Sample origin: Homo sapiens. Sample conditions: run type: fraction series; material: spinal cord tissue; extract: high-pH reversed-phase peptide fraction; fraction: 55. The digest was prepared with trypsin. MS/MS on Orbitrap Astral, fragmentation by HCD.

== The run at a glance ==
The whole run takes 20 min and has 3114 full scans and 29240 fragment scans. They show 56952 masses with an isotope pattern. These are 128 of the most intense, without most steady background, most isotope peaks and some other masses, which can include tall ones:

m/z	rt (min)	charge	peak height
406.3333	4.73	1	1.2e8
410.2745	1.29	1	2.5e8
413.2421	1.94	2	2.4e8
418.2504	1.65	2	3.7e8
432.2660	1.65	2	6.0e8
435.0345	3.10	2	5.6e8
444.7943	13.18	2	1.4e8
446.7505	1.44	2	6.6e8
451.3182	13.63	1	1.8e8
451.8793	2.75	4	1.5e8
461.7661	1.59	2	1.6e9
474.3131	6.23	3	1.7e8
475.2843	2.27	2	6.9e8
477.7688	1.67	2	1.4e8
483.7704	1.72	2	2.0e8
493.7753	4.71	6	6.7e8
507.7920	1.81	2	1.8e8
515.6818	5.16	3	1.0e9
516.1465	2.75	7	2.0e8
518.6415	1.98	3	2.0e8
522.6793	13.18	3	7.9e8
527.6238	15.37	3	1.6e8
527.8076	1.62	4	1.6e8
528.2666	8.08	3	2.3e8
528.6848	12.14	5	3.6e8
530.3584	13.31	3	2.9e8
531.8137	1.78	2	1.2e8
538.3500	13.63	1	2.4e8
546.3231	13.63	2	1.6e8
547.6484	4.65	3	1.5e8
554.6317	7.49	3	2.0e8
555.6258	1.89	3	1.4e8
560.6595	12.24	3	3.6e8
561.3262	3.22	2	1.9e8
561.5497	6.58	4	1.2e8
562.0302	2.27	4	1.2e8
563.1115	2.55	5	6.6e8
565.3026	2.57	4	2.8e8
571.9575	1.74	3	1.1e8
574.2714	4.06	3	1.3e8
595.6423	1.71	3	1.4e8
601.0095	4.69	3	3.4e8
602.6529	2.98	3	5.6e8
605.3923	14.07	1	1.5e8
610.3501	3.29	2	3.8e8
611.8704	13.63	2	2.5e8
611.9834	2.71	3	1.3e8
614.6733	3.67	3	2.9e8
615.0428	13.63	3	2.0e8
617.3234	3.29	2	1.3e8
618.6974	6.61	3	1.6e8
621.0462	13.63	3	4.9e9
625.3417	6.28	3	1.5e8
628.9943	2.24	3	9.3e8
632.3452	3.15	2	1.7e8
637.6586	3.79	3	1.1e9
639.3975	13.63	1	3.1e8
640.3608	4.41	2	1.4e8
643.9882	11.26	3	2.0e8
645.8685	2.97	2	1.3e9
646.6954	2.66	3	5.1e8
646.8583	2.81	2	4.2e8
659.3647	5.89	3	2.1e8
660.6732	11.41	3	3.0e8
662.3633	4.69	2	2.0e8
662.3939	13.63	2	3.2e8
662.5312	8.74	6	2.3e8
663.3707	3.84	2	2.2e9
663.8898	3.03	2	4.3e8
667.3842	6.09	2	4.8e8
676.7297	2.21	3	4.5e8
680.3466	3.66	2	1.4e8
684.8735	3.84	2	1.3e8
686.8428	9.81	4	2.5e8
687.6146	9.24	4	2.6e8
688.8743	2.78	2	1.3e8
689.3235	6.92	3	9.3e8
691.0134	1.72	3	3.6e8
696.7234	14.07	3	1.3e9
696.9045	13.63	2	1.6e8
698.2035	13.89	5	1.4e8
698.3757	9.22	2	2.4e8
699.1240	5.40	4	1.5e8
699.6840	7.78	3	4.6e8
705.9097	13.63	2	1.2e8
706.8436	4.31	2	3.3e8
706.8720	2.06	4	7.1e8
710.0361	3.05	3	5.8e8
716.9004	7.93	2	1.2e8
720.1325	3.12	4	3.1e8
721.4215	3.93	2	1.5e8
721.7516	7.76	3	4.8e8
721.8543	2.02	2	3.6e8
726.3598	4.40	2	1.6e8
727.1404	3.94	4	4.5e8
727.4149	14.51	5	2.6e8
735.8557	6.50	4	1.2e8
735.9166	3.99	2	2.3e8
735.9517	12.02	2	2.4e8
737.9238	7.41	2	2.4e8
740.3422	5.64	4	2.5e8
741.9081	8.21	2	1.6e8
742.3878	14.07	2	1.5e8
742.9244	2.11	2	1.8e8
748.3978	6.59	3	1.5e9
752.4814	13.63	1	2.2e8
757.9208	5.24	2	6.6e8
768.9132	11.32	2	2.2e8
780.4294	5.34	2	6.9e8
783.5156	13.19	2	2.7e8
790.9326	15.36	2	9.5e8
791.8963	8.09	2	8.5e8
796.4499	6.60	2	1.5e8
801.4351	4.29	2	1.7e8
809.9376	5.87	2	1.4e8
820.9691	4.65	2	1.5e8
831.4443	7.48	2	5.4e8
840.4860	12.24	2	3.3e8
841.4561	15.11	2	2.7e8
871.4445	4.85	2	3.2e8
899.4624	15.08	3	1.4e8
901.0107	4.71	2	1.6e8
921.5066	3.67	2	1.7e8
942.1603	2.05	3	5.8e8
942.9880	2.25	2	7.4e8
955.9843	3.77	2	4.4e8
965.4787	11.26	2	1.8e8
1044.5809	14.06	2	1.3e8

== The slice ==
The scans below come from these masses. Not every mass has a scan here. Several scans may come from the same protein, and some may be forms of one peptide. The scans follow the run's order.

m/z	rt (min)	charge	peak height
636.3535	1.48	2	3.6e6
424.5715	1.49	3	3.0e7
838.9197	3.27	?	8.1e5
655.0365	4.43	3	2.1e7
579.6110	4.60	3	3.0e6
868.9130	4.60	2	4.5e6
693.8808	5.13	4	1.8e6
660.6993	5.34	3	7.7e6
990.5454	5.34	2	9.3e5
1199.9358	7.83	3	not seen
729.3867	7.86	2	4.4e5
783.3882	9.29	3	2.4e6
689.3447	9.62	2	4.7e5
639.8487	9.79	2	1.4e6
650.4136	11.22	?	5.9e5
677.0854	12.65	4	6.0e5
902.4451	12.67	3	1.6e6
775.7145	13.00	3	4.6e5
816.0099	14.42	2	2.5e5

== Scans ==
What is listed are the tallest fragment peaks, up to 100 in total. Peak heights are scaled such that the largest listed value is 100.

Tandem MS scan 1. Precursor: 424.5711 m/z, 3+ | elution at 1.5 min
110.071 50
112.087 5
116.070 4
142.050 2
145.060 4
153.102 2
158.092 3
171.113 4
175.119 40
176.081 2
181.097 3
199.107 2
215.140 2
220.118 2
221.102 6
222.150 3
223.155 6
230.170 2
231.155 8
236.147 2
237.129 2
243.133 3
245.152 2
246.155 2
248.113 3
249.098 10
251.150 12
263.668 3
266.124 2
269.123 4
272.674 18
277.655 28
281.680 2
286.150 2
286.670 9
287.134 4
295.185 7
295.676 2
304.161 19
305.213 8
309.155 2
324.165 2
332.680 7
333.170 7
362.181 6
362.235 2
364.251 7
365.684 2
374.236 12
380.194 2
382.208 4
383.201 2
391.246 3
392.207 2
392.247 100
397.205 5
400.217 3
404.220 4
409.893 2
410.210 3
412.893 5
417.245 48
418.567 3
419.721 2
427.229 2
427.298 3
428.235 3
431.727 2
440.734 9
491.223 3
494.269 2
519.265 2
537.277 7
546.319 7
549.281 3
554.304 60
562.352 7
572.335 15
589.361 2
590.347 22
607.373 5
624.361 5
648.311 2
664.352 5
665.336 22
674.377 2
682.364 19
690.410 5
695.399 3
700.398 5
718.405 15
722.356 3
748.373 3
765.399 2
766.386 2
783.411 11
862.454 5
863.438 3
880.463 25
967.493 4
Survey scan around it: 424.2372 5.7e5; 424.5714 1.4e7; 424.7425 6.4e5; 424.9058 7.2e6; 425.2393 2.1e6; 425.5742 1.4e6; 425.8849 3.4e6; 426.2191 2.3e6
Annotated peaks:
ion	m/z
b1	392.247
y4	554.304
imm(H)	110.071
y3	417.245
y1	175.119
y4^2	277.655
y7	880.463
b3	590.347
y5-NH3	665.336
y2	304.161
y5	682.364
b4	718.405
b3-H2O	572.335
internal-HL	251.150
y6	783.411
y7^2	440.734
tag ion	305.213
y5-H2O^2	332.680
a1	364.251
a3	562.352
y5-NH3^2	333.170
y4-NH3	537.277
internal-HLE-H2O	362.181
internal-HL-CO	223.155
a4	690.410
b4-H2O	700.398
y5-H2O	664.352
imm(R-NH3)	112.087
y7-H2O	862.454
internal-PT-CO	171.113
y2-NH3	287.134
precursor-H2O^3	418.567
y7-NH3	863.438
internal-PT-H2O	181.097
internal-LE	243.133
y3-NH3	400.217
y1-NH3	158.092
b5^2	428.235
y7-H2O^2	431.727
y6^2	392.207
internal-HLE	380.194
y6-NH3	766.386
y6-H2O	765.399
internal-QH	266.124
internal-PT	199.107
y6-H2O^2	383.201
b5-NH3^2	419.721
internal-LE-CO	215.140
y2-H2O	286.150
Rank 1: [+304.2071]-SPTQHLER
Probability correct: 99%

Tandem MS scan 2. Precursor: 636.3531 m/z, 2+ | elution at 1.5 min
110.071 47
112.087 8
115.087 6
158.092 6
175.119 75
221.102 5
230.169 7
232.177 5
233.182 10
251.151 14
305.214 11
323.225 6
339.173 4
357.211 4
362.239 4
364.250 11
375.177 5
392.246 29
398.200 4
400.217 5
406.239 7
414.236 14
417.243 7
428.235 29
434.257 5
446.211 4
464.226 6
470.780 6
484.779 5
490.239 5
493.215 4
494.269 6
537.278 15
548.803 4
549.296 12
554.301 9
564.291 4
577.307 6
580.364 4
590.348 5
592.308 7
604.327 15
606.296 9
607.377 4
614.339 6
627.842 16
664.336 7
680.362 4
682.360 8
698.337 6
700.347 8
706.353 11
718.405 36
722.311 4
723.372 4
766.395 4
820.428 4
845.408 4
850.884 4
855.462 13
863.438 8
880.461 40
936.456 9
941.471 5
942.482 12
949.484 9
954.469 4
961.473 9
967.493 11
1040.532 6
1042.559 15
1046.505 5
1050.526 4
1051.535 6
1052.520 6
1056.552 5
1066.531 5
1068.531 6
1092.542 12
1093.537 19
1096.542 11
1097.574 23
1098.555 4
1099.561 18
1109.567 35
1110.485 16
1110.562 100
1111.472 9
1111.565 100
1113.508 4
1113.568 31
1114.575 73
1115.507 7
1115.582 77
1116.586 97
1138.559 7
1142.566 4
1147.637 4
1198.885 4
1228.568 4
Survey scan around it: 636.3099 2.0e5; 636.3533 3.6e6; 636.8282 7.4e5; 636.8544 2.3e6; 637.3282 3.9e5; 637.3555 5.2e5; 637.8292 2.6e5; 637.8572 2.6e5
Same neutral mass as scan 1, in a different charge state and at about the same time. Recurring here: that scan's b3, b4, b5^2, y1, y3, y4, y5 and y7.
Annotated peaks:
ion	m/z
y1	175.119
imm(H)	110.071
y7	880.461
b4	718.405
b1	392.246
b5^2	428.235
b7	1097.574
precursor-NH3^2	627.842
y4-NH3	537.278
b5	855.462
b7^2	549.296
a1	364.250
tag ion	305.214
internal-PTQHLE	706.353
y4	554.301
y5	682.360
imm(R-NH3)	112.087
y7-NH3	863.438
y3	417.243
internal-PTQHL	577.307
internal-PTQH	464.226
y1-NH3	158.092
y3-NH3	400.217
b3	590.348
b6^2	484.779
y6-NH3	766.395
Rank 1: [+304.2071]-SPTQHLER
Probability correct: 98%

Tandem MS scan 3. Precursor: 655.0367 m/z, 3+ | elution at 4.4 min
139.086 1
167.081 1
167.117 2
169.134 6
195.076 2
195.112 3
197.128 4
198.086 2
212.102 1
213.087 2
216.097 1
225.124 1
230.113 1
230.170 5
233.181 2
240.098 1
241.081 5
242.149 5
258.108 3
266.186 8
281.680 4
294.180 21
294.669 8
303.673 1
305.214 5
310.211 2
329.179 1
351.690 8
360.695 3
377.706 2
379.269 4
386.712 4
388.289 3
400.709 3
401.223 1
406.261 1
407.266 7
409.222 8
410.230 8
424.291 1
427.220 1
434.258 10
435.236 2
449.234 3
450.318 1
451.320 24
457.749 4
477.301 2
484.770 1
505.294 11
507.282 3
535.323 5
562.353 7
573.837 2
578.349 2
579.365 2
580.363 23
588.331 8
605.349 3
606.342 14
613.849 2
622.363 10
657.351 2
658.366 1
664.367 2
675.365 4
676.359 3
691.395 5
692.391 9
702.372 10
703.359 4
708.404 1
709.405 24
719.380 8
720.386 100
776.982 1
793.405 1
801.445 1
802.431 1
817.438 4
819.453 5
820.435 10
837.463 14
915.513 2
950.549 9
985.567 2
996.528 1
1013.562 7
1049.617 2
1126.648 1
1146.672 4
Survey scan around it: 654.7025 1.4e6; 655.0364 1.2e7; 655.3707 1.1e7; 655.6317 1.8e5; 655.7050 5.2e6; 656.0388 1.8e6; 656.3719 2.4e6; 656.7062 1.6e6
Annotated peaks: none
Rank 1: none found

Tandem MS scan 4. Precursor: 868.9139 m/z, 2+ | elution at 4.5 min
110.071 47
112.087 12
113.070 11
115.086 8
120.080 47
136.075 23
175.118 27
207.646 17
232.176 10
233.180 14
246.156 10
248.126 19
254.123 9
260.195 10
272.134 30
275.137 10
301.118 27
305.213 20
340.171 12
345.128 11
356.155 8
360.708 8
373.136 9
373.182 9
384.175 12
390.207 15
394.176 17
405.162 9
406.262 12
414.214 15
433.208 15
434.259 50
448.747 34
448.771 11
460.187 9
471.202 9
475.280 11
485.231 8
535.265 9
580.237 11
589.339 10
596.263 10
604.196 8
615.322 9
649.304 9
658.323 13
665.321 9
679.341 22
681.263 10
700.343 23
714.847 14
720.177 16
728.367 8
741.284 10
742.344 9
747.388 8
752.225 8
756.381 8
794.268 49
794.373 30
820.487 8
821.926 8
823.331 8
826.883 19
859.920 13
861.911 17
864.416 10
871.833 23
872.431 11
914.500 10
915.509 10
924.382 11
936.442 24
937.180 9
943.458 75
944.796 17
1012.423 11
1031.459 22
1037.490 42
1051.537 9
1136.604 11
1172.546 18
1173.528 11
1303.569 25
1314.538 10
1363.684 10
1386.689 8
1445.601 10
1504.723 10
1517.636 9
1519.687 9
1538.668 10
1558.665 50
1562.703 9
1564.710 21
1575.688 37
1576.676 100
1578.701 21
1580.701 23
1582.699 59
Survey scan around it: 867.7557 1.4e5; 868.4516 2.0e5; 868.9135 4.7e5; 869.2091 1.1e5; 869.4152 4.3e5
Annotated peaks:
ion	m/z
y8	943.458
b1	434.259
imm(F)	120.080
b7	1037.490
b4	794.373
y2-NH3	272.134
y1	175.118
y11	1303.569
b6	936.442
y5	700.343
imm(Y)	136.075
b3	679.341
tag ion	305.213
y10	1172.546
y3	390.207
precursor-H2O^2	859.920
imm(R-NH3)	112.087
a1	406.262
y7	872.431
b11	1562.703
y4-H2O	535.265
y3-NH3	373.182
Rank 1: [+304.2071]-EMNDAATFYTNR
Probability correct: 99%

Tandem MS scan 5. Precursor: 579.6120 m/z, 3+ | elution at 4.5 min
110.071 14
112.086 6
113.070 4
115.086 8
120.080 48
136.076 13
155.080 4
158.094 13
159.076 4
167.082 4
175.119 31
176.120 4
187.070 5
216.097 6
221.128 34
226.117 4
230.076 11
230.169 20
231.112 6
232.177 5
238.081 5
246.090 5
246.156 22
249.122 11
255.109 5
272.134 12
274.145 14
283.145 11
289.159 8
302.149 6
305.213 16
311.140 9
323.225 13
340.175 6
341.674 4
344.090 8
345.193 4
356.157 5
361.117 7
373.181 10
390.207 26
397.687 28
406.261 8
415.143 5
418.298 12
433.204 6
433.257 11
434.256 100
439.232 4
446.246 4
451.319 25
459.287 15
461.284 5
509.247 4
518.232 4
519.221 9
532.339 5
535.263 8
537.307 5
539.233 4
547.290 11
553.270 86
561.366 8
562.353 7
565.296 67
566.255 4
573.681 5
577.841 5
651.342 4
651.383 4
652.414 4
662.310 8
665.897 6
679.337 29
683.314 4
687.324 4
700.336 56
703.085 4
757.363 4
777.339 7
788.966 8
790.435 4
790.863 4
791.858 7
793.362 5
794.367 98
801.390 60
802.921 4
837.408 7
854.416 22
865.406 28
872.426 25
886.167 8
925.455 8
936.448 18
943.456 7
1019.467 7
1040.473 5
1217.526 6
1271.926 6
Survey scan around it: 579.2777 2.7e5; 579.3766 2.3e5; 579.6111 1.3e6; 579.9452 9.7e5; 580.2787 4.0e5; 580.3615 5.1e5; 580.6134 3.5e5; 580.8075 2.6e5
The same neutral mass as scan 4, at another charge and at about the same time. The peaks in common include scan 4's b3, b4, b6, y1, y3, y5, y7 and y8.
Annotated peaks:
ion	m/z
b1	434.256
b4	794.367
y4	553.270
b2	565.296
y6	801.390
y5	700.336
imm(F)	120.080
internal-TF-CO	221.128
y1	175.119
b3	679.337
b5	865.406
y3	390.207
y7	872.426
y7-H2O	854.416
b6	936.448
tag ion	305.213
imm(Y)	136.076
y1-NH3	158.094
y2-NH3	272.134
b2-H2O	547.290
internal-FY-CO	283.145
internal-TF	249.122
internal-ND	230.076
y3-NH3	373.181
internal-FY	311.140
a1	406.261
y2	289.159
y8-H2O	925.455
y4-H2O	535.263
b3-NH3	662.310
b7-H2O	1019.467
a5	837.408
b4-NH3	777.339
y8	943.456
internal-MND	361.117
imm(R-NH3)	112.086
internal-TN	216.097
internal-TF-H2O	231.112
a2	537.307
internal-MN	246.090
internal-DA	187.070
y9-H2O	1040.473
y5-NH3	683.314
y5-H2O^2	341.674
a3	651.342
y1+i	176.120
internal-DA-CO	159.076
Rank 1: [+304.2071]-EMNDAATFYTNR
Probability correct: 99%

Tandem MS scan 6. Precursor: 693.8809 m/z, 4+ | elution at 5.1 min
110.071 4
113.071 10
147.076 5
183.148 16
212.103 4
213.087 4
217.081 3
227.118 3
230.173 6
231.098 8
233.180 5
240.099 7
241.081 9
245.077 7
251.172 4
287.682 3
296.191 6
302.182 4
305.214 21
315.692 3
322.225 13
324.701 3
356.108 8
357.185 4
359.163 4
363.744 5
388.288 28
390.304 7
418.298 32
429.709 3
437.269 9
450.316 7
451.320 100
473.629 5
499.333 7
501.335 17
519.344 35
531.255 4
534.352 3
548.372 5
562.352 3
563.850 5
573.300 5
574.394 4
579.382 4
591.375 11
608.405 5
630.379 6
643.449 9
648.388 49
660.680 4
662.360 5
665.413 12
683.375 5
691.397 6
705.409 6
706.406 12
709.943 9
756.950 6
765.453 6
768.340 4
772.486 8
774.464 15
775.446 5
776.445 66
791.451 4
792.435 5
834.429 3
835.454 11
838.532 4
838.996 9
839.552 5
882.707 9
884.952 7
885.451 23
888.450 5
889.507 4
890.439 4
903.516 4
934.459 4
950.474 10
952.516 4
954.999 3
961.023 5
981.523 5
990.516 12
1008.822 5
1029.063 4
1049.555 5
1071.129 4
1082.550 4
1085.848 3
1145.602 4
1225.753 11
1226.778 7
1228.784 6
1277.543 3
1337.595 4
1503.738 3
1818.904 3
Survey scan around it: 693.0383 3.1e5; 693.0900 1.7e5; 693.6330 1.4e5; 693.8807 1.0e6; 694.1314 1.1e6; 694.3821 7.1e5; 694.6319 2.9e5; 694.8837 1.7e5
Annotated peaks:
ion	m/z
y1	451.320
b4	776.445
b3	648.388
b2	519.344
b1	418.298
y9-NH3^2	885.451
tag ion	305.214
b2-H2O	501.335
b8^2	774.464
y3-NH3	706.406
y11-NH3^2	990.516
y4-NH3	835.454
y2-NH3	591.375
y5-NH3	950.474
b7^2	709.943
internal-PLK[+304.2071]	643.449
b9^2	838.996
internal-TE	231.098
internal-PLK[+304.2071]E	772.486
y9-H2O^2	884.952
a1	390.304
internal-ED	245.077
y2-NH3^2	296.191
internal-K[+304.2071]EE	691.397
b3-H2O	630.379
b8-H2O^2	765.453
b11^2	961.023
y2	608.405
internal-TE-H2O	213.087
y8-NH3	1337.595
b10^2	903.516
b11-NH3^2	952.516
internal-K[+304.2071]E	562.352
internal-ED-CO	217.081
Rank 1: [+304.2071]-ITEQPLK[+304.2071]EEEDEDR[+0.9840]K[+304.2071]
Probability correct: 90%

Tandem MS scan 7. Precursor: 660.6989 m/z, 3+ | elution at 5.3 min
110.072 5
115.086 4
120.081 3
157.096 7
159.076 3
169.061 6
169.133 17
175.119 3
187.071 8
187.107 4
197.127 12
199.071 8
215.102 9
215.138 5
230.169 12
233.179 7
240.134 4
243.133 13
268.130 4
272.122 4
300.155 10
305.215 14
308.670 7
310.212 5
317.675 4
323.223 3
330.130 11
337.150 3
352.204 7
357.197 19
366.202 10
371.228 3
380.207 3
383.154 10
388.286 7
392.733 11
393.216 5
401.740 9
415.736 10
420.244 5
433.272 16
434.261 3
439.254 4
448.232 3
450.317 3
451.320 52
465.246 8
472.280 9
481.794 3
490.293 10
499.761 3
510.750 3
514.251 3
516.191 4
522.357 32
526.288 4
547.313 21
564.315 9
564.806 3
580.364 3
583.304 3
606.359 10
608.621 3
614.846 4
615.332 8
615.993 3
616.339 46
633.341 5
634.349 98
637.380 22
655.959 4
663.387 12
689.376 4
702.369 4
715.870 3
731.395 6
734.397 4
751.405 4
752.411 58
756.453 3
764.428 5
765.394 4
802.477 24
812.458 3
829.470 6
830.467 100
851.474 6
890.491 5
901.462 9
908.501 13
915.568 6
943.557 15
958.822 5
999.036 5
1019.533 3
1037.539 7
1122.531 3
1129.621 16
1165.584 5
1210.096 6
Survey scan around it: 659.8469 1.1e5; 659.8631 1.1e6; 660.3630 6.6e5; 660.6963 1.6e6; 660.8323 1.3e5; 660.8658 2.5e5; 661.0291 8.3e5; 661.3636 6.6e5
Annotated peaks:
ion	m/z
b6	830.467
b4	634.349
y4	752.411
y1	451.320
b4-H2O	616.339
y2	522.357
a6	802.477
y3	637.380
b3	547.313
internal-PV-CO	169.133
b1	433.272
b9	1129.621
b7	943.557
tag ion	305.215
internal-IE	243.133
y6	908.501
internal-PV	197.127
internal-VDD	330.130
internal-IEG	300.155
b2	490.293
internal-VD	215.102
b2-H2O	472.280
internal-EG	187.071
y7	1037.539
internal-GV	157.096
b5	731.395
y5	851.474
internal-EG-H2O	169.061
internal-IE-CO	215.138
y6-H2O	890.491
internal-PVI	310.212
y4-H2O	734.397
internal-PVIE	439.254
internal-GVD	272.122
internal-VD-CO	187.107
y7-H2O	1019.533
b6-H2O	812.458
internal-EG-CO	159.076
Rank 1: [+304.2071]-QGGSPVIEGVDDAK[+304.2071]
Probability correct: 99%

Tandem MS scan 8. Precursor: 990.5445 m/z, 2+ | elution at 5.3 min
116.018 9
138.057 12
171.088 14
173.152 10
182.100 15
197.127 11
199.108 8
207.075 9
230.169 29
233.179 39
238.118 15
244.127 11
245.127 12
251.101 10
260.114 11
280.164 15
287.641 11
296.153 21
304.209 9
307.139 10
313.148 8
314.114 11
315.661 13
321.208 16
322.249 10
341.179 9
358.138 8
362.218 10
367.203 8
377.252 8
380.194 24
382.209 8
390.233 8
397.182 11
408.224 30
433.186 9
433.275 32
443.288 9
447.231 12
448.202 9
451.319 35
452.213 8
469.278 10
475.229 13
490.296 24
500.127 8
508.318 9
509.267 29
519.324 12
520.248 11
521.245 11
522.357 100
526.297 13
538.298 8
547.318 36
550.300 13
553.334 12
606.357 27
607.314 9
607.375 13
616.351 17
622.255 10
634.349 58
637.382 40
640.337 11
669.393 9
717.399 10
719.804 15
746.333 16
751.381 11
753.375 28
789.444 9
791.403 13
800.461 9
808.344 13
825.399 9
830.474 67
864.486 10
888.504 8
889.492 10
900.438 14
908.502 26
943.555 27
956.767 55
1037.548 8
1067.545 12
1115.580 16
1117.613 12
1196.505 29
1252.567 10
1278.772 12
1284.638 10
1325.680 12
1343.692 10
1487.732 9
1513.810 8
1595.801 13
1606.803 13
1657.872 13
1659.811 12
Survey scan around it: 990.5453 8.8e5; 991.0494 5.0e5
The same neutral mass as scan 7, in a different charge state and at about the same time. Shared peaks include that scan's b4, b6, b7, y1, y2, y3, y6 and y7.
Annotated peaks:
ion	m/z
y2	522.357
b6	830.474
b4	634.349
y3	637.382
b3	547.318
y1	451.319
b1	433.275
a4	606.357
b7	943.555
y6	908.502
b2	490.296
y9-H2O^2	616.351
a3	519.324
y11^2	717.399
y7	1037.548
Rank 1: [+304.2071]-QGGSPVIEGVDDAK[+304.2071]
Probability correct: 99%

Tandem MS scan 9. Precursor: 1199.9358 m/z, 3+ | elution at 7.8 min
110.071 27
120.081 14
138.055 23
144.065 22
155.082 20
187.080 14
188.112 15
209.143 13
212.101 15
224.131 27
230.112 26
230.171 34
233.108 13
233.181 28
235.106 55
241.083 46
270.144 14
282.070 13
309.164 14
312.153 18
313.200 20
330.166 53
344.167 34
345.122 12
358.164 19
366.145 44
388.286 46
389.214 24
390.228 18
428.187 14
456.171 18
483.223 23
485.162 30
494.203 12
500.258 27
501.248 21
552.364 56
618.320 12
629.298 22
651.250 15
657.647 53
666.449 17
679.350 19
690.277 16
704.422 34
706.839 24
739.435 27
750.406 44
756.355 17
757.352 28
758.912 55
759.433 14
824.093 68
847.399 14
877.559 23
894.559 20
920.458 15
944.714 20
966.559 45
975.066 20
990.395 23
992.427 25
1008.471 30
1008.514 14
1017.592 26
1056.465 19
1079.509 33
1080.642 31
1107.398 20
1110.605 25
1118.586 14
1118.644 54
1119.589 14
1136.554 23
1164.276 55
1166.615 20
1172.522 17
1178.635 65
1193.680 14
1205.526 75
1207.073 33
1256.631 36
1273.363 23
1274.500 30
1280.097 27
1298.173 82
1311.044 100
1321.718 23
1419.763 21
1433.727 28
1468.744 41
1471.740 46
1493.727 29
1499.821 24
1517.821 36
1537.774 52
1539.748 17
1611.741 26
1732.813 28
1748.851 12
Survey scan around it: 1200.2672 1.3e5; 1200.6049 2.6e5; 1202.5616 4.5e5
Annotated peaks:
ion	m/z
y18^2	1298.173
y2	552.364
y11^2	758.912
a3	330.166
b2-H2O	241.083
y12-NH3^2	966.559
y11-NH3^2	750.406
b21-NH3^2	1280.097
y11-NH3	1499.821
b1	144.065
y10	1419.763
y12^2	975.066
y5	894.559
b3	358.164
internal-DVP	312.153
b7-H2O	756.355
imm(F)	120.081
internal-PAT	270.144
internal-NGQQ	428.187
y8	1193.680
Rank 1: [+42.0106]-TDVPATFTQAEC[+57.0215]NGDK[+304.2071]PPENGQQTITK[+304.2071]
Probability correct: 90%

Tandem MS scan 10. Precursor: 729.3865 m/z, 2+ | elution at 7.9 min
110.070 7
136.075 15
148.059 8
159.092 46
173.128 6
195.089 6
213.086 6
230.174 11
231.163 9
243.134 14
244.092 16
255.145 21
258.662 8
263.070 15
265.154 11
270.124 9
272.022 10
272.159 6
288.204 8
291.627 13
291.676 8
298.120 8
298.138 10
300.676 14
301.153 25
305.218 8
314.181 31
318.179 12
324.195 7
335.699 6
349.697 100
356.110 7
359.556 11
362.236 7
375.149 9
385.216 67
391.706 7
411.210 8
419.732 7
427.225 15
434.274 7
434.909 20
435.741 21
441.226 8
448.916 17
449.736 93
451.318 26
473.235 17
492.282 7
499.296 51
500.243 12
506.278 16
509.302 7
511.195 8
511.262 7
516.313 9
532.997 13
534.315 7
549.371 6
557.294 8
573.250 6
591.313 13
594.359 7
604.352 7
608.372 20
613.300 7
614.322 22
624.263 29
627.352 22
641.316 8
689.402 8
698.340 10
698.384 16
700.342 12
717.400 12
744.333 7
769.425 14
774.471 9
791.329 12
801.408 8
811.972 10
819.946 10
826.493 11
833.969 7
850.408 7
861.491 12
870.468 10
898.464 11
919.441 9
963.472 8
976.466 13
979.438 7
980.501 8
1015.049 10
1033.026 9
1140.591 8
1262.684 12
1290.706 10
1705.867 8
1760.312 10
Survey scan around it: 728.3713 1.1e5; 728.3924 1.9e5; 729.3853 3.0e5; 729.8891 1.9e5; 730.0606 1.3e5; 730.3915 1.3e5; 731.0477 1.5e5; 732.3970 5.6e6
Annotated peaks:
ion	m/z
b6^2	449.736
b5^2	385.216
b2	499.296
imm(W)	159.092
b3	627.352
b4	698.384
b7^2	506.278
b5	769.425
y2	318.179
b6	898.464
a6	870.468
b8	1140.591
b6-NH3^2	441.226
b1	362.236
imm(H)	110.070
Rank 1: [+304.2071]-GHQAAEIEWL
Probability correct: 99%

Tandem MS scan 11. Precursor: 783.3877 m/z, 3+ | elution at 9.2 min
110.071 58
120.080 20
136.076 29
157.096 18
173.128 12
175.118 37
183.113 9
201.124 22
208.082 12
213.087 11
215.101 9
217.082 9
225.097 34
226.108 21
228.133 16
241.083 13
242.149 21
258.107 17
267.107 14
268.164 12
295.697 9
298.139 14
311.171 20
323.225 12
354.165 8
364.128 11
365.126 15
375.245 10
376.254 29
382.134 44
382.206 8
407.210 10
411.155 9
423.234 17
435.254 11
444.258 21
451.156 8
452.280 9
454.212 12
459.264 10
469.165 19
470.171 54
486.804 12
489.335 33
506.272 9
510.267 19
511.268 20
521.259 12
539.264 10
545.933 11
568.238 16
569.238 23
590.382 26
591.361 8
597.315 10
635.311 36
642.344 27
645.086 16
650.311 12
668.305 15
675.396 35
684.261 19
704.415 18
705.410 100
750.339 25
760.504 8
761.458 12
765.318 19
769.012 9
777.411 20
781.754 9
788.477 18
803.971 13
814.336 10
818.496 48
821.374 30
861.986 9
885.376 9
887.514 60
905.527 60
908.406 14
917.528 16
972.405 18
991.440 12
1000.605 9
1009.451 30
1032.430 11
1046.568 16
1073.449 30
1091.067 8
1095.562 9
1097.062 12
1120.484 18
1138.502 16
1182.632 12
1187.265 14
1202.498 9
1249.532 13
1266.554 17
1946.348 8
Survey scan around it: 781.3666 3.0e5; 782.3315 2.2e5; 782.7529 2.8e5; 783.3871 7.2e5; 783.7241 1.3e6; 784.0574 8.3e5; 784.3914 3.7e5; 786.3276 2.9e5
Annotated peaks:
ion	m/z
b4	705.410
b6-H2O	887.514
b6	905.527
b5	818.496
y1	175.118
y5-CH4SO	635.311
b2	489.335
y7-CH4SO	821.374
y9	1073.449
y9-CH4SO	1009.451
b1	376.254
b3	590.382
y6-CH4SO	750.339
imm(F)	120.080
y8	972.405
y11-CH4SO	1266.554
y3	423.234
y10-CH4SO	1138.502
y8-CH4SO	908.406
y6	814.336
y10	1202.498
b7-H2O	1000.605
y7	885.376
y4-CH4SO	506.272
Rank 1: [+304.2071]-AITDLSLQETSADEM[+15.9949]TFR
Probability correct: 99%

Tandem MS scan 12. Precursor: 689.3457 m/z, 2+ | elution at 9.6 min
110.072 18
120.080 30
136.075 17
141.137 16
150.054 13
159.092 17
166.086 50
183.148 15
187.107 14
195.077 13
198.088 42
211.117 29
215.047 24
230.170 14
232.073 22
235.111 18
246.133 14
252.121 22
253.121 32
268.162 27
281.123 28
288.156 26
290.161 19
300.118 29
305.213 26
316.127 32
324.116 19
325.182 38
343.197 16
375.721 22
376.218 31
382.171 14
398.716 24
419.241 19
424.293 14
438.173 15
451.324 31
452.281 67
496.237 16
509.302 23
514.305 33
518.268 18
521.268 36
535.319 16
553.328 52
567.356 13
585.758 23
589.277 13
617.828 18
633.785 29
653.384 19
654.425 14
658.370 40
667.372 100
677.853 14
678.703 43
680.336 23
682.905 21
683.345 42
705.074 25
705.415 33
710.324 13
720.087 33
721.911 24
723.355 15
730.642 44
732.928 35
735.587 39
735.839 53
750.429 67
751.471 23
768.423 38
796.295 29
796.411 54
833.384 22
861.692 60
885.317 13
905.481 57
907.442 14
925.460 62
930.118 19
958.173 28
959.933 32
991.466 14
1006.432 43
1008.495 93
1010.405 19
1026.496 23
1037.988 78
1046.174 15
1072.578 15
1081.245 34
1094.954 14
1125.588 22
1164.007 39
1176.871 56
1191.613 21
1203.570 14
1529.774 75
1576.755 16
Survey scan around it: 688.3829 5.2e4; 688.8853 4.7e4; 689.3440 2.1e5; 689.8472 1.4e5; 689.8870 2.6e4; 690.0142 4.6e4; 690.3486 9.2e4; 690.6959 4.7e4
Annotated peaks:
ion	m/z
b3	667.372
b6-H2O	1008.495
b1	452.281
b5	925.460
b4	796.411
b2	553.328
y1	166.086
a4	768.423
y2	253.121
imm(F)	120.080
internal-TVS	288.156
tag ion	305.213
b6	1026.496
precursor-H2O^2	680.336
b7	1125.588
y2-H2O	235.111
b2-H2O	535.319
b5-H2O	907.442
a1	424.293
Rank 1: [+304.2071]-FTNEETVSF
Probability correct: 99%

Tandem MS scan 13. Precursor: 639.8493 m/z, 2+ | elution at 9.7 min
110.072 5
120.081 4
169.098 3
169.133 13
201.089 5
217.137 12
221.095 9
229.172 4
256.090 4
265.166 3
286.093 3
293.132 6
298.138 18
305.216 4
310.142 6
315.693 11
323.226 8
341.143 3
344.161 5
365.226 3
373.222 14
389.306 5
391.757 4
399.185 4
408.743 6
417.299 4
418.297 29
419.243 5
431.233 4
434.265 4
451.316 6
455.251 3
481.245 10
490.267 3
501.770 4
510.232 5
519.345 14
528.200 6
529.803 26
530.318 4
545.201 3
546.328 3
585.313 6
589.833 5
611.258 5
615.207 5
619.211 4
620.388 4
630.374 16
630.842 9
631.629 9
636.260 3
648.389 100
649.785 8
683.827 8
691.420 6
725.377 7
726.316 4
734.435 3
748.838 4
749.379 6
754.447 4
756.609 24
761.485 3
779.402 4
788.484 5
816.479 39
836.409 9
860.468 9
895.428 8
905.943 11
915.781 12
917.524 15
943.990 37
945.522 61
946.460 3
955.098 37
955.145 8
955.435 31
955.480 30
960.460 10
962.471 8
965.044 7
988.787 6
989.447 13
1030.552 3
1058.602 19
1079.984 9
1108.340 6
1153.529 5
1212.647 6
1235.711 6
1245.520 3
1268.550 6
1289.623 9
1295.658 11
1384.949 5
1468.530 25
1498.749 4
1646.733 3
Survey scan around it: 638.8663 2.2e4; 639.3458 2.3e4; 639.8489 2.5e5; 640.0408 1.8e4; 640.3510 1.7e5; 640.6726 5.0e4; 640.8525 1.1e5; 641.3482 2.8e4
Annotated peaks:
ion	m/z
b3	648.389
b6	945.522
b5	816.479
b1	418.297
b7	1058.602
internal-EPA	298.138
b3-H2O	630.374
a6	917.524
b2	519.345
precursor-H2O^2	630.842
y2	221.095
a5	788.484
tag ion	305.216
internal-TEPA	399.185
a3	620.388
Rank 1: [+304.2071]-ITEPAEIMA
Probability correct: 99%

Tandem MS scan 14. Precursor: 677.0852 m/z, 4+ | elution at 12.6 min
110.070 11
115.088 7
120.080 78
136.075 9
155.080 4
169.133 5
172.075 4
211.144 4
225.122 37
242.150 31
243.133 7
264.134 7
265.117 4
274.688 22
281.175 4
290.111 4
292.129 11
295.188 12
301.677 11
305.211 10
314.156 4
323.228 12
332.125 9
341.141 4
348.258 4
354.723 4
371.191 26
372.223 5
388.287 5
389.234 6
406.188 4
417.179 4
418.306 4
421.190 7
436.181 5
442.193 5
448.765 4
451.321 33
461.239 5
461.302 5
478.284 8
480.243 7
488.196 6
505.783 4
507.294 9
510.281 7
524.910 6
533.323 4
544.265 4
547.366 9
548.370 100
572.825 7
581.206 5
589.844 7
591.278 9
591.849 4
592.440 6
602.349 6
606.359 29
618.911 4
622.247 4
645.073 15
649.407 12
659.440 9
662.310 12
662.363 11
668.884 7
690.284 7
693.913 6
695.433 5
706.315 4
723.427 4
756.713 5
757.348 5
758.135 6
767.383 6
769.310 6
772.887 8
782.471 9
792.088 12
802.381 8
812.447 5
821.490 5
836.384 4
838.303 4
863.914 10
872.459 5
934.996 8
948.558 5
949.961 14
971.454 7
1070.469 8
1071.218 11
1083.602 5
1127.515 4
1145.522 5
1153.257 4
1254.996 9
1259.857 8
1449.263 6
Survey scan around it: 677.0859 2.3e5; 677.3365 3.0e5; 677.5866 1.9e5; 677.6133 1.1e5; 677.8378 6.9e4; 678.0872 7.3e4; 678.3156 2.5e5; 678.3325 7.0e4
Annotated peaks:
ion	m/z
y2	548.370
imm(F)	120.080
b2-H2O	225.122
y1	451.321
internal-LAG	242.150
b3	371.191
y2^2	274.688
b6	662.310
internal-YGA	292.129
tag ion	305.211
imm(Y)	136.075
b5	591.278
y4	782.471
b2	243.133
y3	695.433
Rank 1: [+42.0106]-SLQYGAEETPLAGSYGAADSFPK[+304.2071]
Probability correct: 90%

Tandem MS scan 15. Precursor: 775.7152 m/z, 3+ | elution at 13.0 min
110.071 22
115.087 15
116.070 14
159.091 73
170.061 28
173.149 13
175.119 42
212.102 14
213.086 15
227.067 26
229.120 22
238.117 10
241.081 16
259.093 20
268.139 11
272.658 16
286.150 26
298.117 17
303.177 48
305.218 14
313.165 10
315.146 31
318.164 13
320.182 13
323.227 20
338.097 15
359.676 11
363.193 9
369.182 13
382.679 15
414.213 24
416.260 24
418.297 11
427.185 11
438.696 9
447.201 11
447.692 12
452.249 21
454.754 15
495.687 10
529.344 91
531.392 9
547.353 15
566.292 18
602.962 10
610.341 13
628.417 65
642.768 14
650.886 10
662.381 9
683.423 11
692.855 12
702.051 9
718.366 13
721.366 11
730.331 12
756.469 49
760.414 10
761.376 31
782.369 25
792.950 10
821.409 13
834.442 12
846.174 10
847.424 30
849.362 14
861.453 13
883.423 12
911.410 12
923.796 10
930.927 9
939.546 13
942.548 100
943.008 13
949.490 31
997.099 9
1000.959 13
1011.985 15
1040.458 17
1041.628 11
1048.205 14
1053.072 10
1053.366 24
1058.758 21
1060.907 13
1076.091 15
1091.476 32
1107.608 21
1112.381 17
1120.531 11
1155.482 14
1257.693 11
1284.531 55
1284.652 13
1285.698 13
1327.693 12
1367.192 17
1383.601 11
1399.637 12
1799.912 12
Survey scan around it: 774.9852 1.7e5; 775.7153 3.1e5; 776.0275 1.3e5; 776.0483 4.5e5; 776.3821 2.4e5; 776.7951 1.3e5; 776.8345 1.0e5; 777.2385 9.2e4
Annotated peaks:
ion	m/z
y8	942.548
y5	529.344
imm(W)	159.091
y6	628.417
b8	1284.531
y7	756.469
y3	303.177
y1	175.119
b7-CH4SO	1091.476
y3-NH3	286.150
b4	782.369
y4	416.260
internal-VWQ	414.213
b1	452.249
b2	566.292
b6	1040.458
b7	1155.482
y11	1285.698
b4-CH4SO	718.366
b5	911.410
y9	1041.628
b9	1383.601
Rank 1: [+304.2071]-M[+15.9949]NSEEEDEVWQVIIGAR
Probability correct: 99%

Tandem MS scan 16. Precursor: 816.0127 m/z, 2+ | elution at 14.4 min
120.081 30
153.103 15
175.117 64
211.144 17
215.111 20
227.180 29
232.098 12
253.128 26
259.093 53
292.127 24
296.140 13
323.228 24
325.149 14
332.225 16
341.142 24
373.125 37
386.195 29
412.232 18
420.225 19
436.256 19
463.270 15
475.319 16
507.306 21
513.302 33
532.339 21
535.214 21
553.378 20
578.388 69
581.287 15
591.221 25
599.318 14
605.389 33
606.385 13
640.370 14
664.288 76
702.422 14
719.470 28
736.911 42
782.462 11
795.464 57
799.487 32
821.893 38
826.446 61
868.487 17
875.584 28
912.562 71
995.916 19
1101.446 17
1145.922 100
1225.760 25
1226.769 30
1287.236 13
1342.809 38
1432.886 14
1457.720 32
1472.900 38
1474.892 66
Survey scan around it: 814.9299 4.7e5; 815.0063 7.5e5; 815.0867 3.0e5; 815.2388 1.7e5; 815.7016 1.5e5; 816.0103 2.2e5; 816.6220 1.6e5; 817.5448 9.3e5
Annotated peaks:
ion	m/z
y8	912.562
a3	578.388
y1	175.117
y7	799.487
imm(F)	120.081
y11+i	1226.769
b4	719.470
y11	1225.760
b2	507.306
y6	702.422
b3	606.385
y7-NH3	782.462
Rank 1: [+304.2071]-TTVILPLAPFVR
Probability correct: 99%

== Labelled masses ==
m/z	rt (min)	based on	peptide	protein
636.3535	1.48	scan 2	[+304.2071]-SPTQHLER	CYRIB
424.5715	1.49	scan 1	[+304.2071]-SPTQHLER	CYRIB
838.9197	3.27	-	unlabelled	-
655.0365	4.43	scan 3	unlabelled	-
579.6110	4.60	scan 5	[+304.2071]-EMNDAATFYTNR	CAP2
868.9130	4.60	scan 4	[+304.2071]-EMNDAATFYTNR	CAP2
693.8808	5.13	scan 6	[+304.2071]-ITEQPLK[+304.2071]EEEDEDR[+0.9840]K[+304.2071]	ERMN
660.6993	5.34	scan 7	[+304.2071]-QGGSPVIEGVDDAK[+304.2071]	MYO5A
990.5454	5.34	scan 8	[+304.2071]-QGGSPVIEGVDDAK[+304.2071]	MYO5A
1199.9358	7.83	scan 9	[+42.0106]-TDVPATFTQAEC[+57.0215]NGDK[+304.2071]PPENGQQTITK[+304.2071]	ERMN
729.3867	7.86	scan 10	[+304.2071]-GHQAAEIEWL	ERMN
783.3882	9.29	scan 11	[+304.2071]-AITDLSLQETSADEM[+15.9949]TFR	ERMN
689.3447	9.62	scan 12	[+304.2071]-FTNEETVSF	CYRIB
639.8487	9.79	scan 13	[+304.2071]-ITEPAEIMA	CAP2
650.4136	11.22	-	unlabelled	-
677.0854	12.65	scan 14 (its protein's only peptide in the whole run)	[+42.0106]-SLQYGAEETPLAGSYGAADSFPK[+304.2071]	RRAGC (rests on one peptide)
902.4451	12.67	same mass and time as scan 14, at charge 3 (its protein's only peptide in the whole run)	[+42.0106]-SLQYGAEETPLAGSYGAADSFPK[+304.2071]	RRAGC (rests on one peptide)
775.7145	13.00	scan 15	[+304.2071]-M[+15.9949]NSEEEDEVWQVIIGAR	DIABLO
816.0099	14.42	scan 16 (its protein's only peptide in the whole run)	[+304.2071]-TTVILPLAPFVR	CHL1 (rests on one peptide)

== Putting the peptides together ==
- Scans 1, 2 and 12: 2 peptides of CYFIP-related Rac1 interactor B (CYRIB, Q9NUQ9). These scans cover residues 117-124 and 244-252 of its 324 residues.
- Scans 4, 5 and 13: 2 peptides of Adenylyl cyclase-associated protein 2 (CAP2, P40123). These scans cover residues 158-169 and 469-477 of its 477 residues.
- Scans 6, 9, 10 and 11: 4 peptides of Ermin (ERMN, Q8TAM6). These scans cover residues 2-28, 93-110, 134-148 and 151-160 of its 284 residues.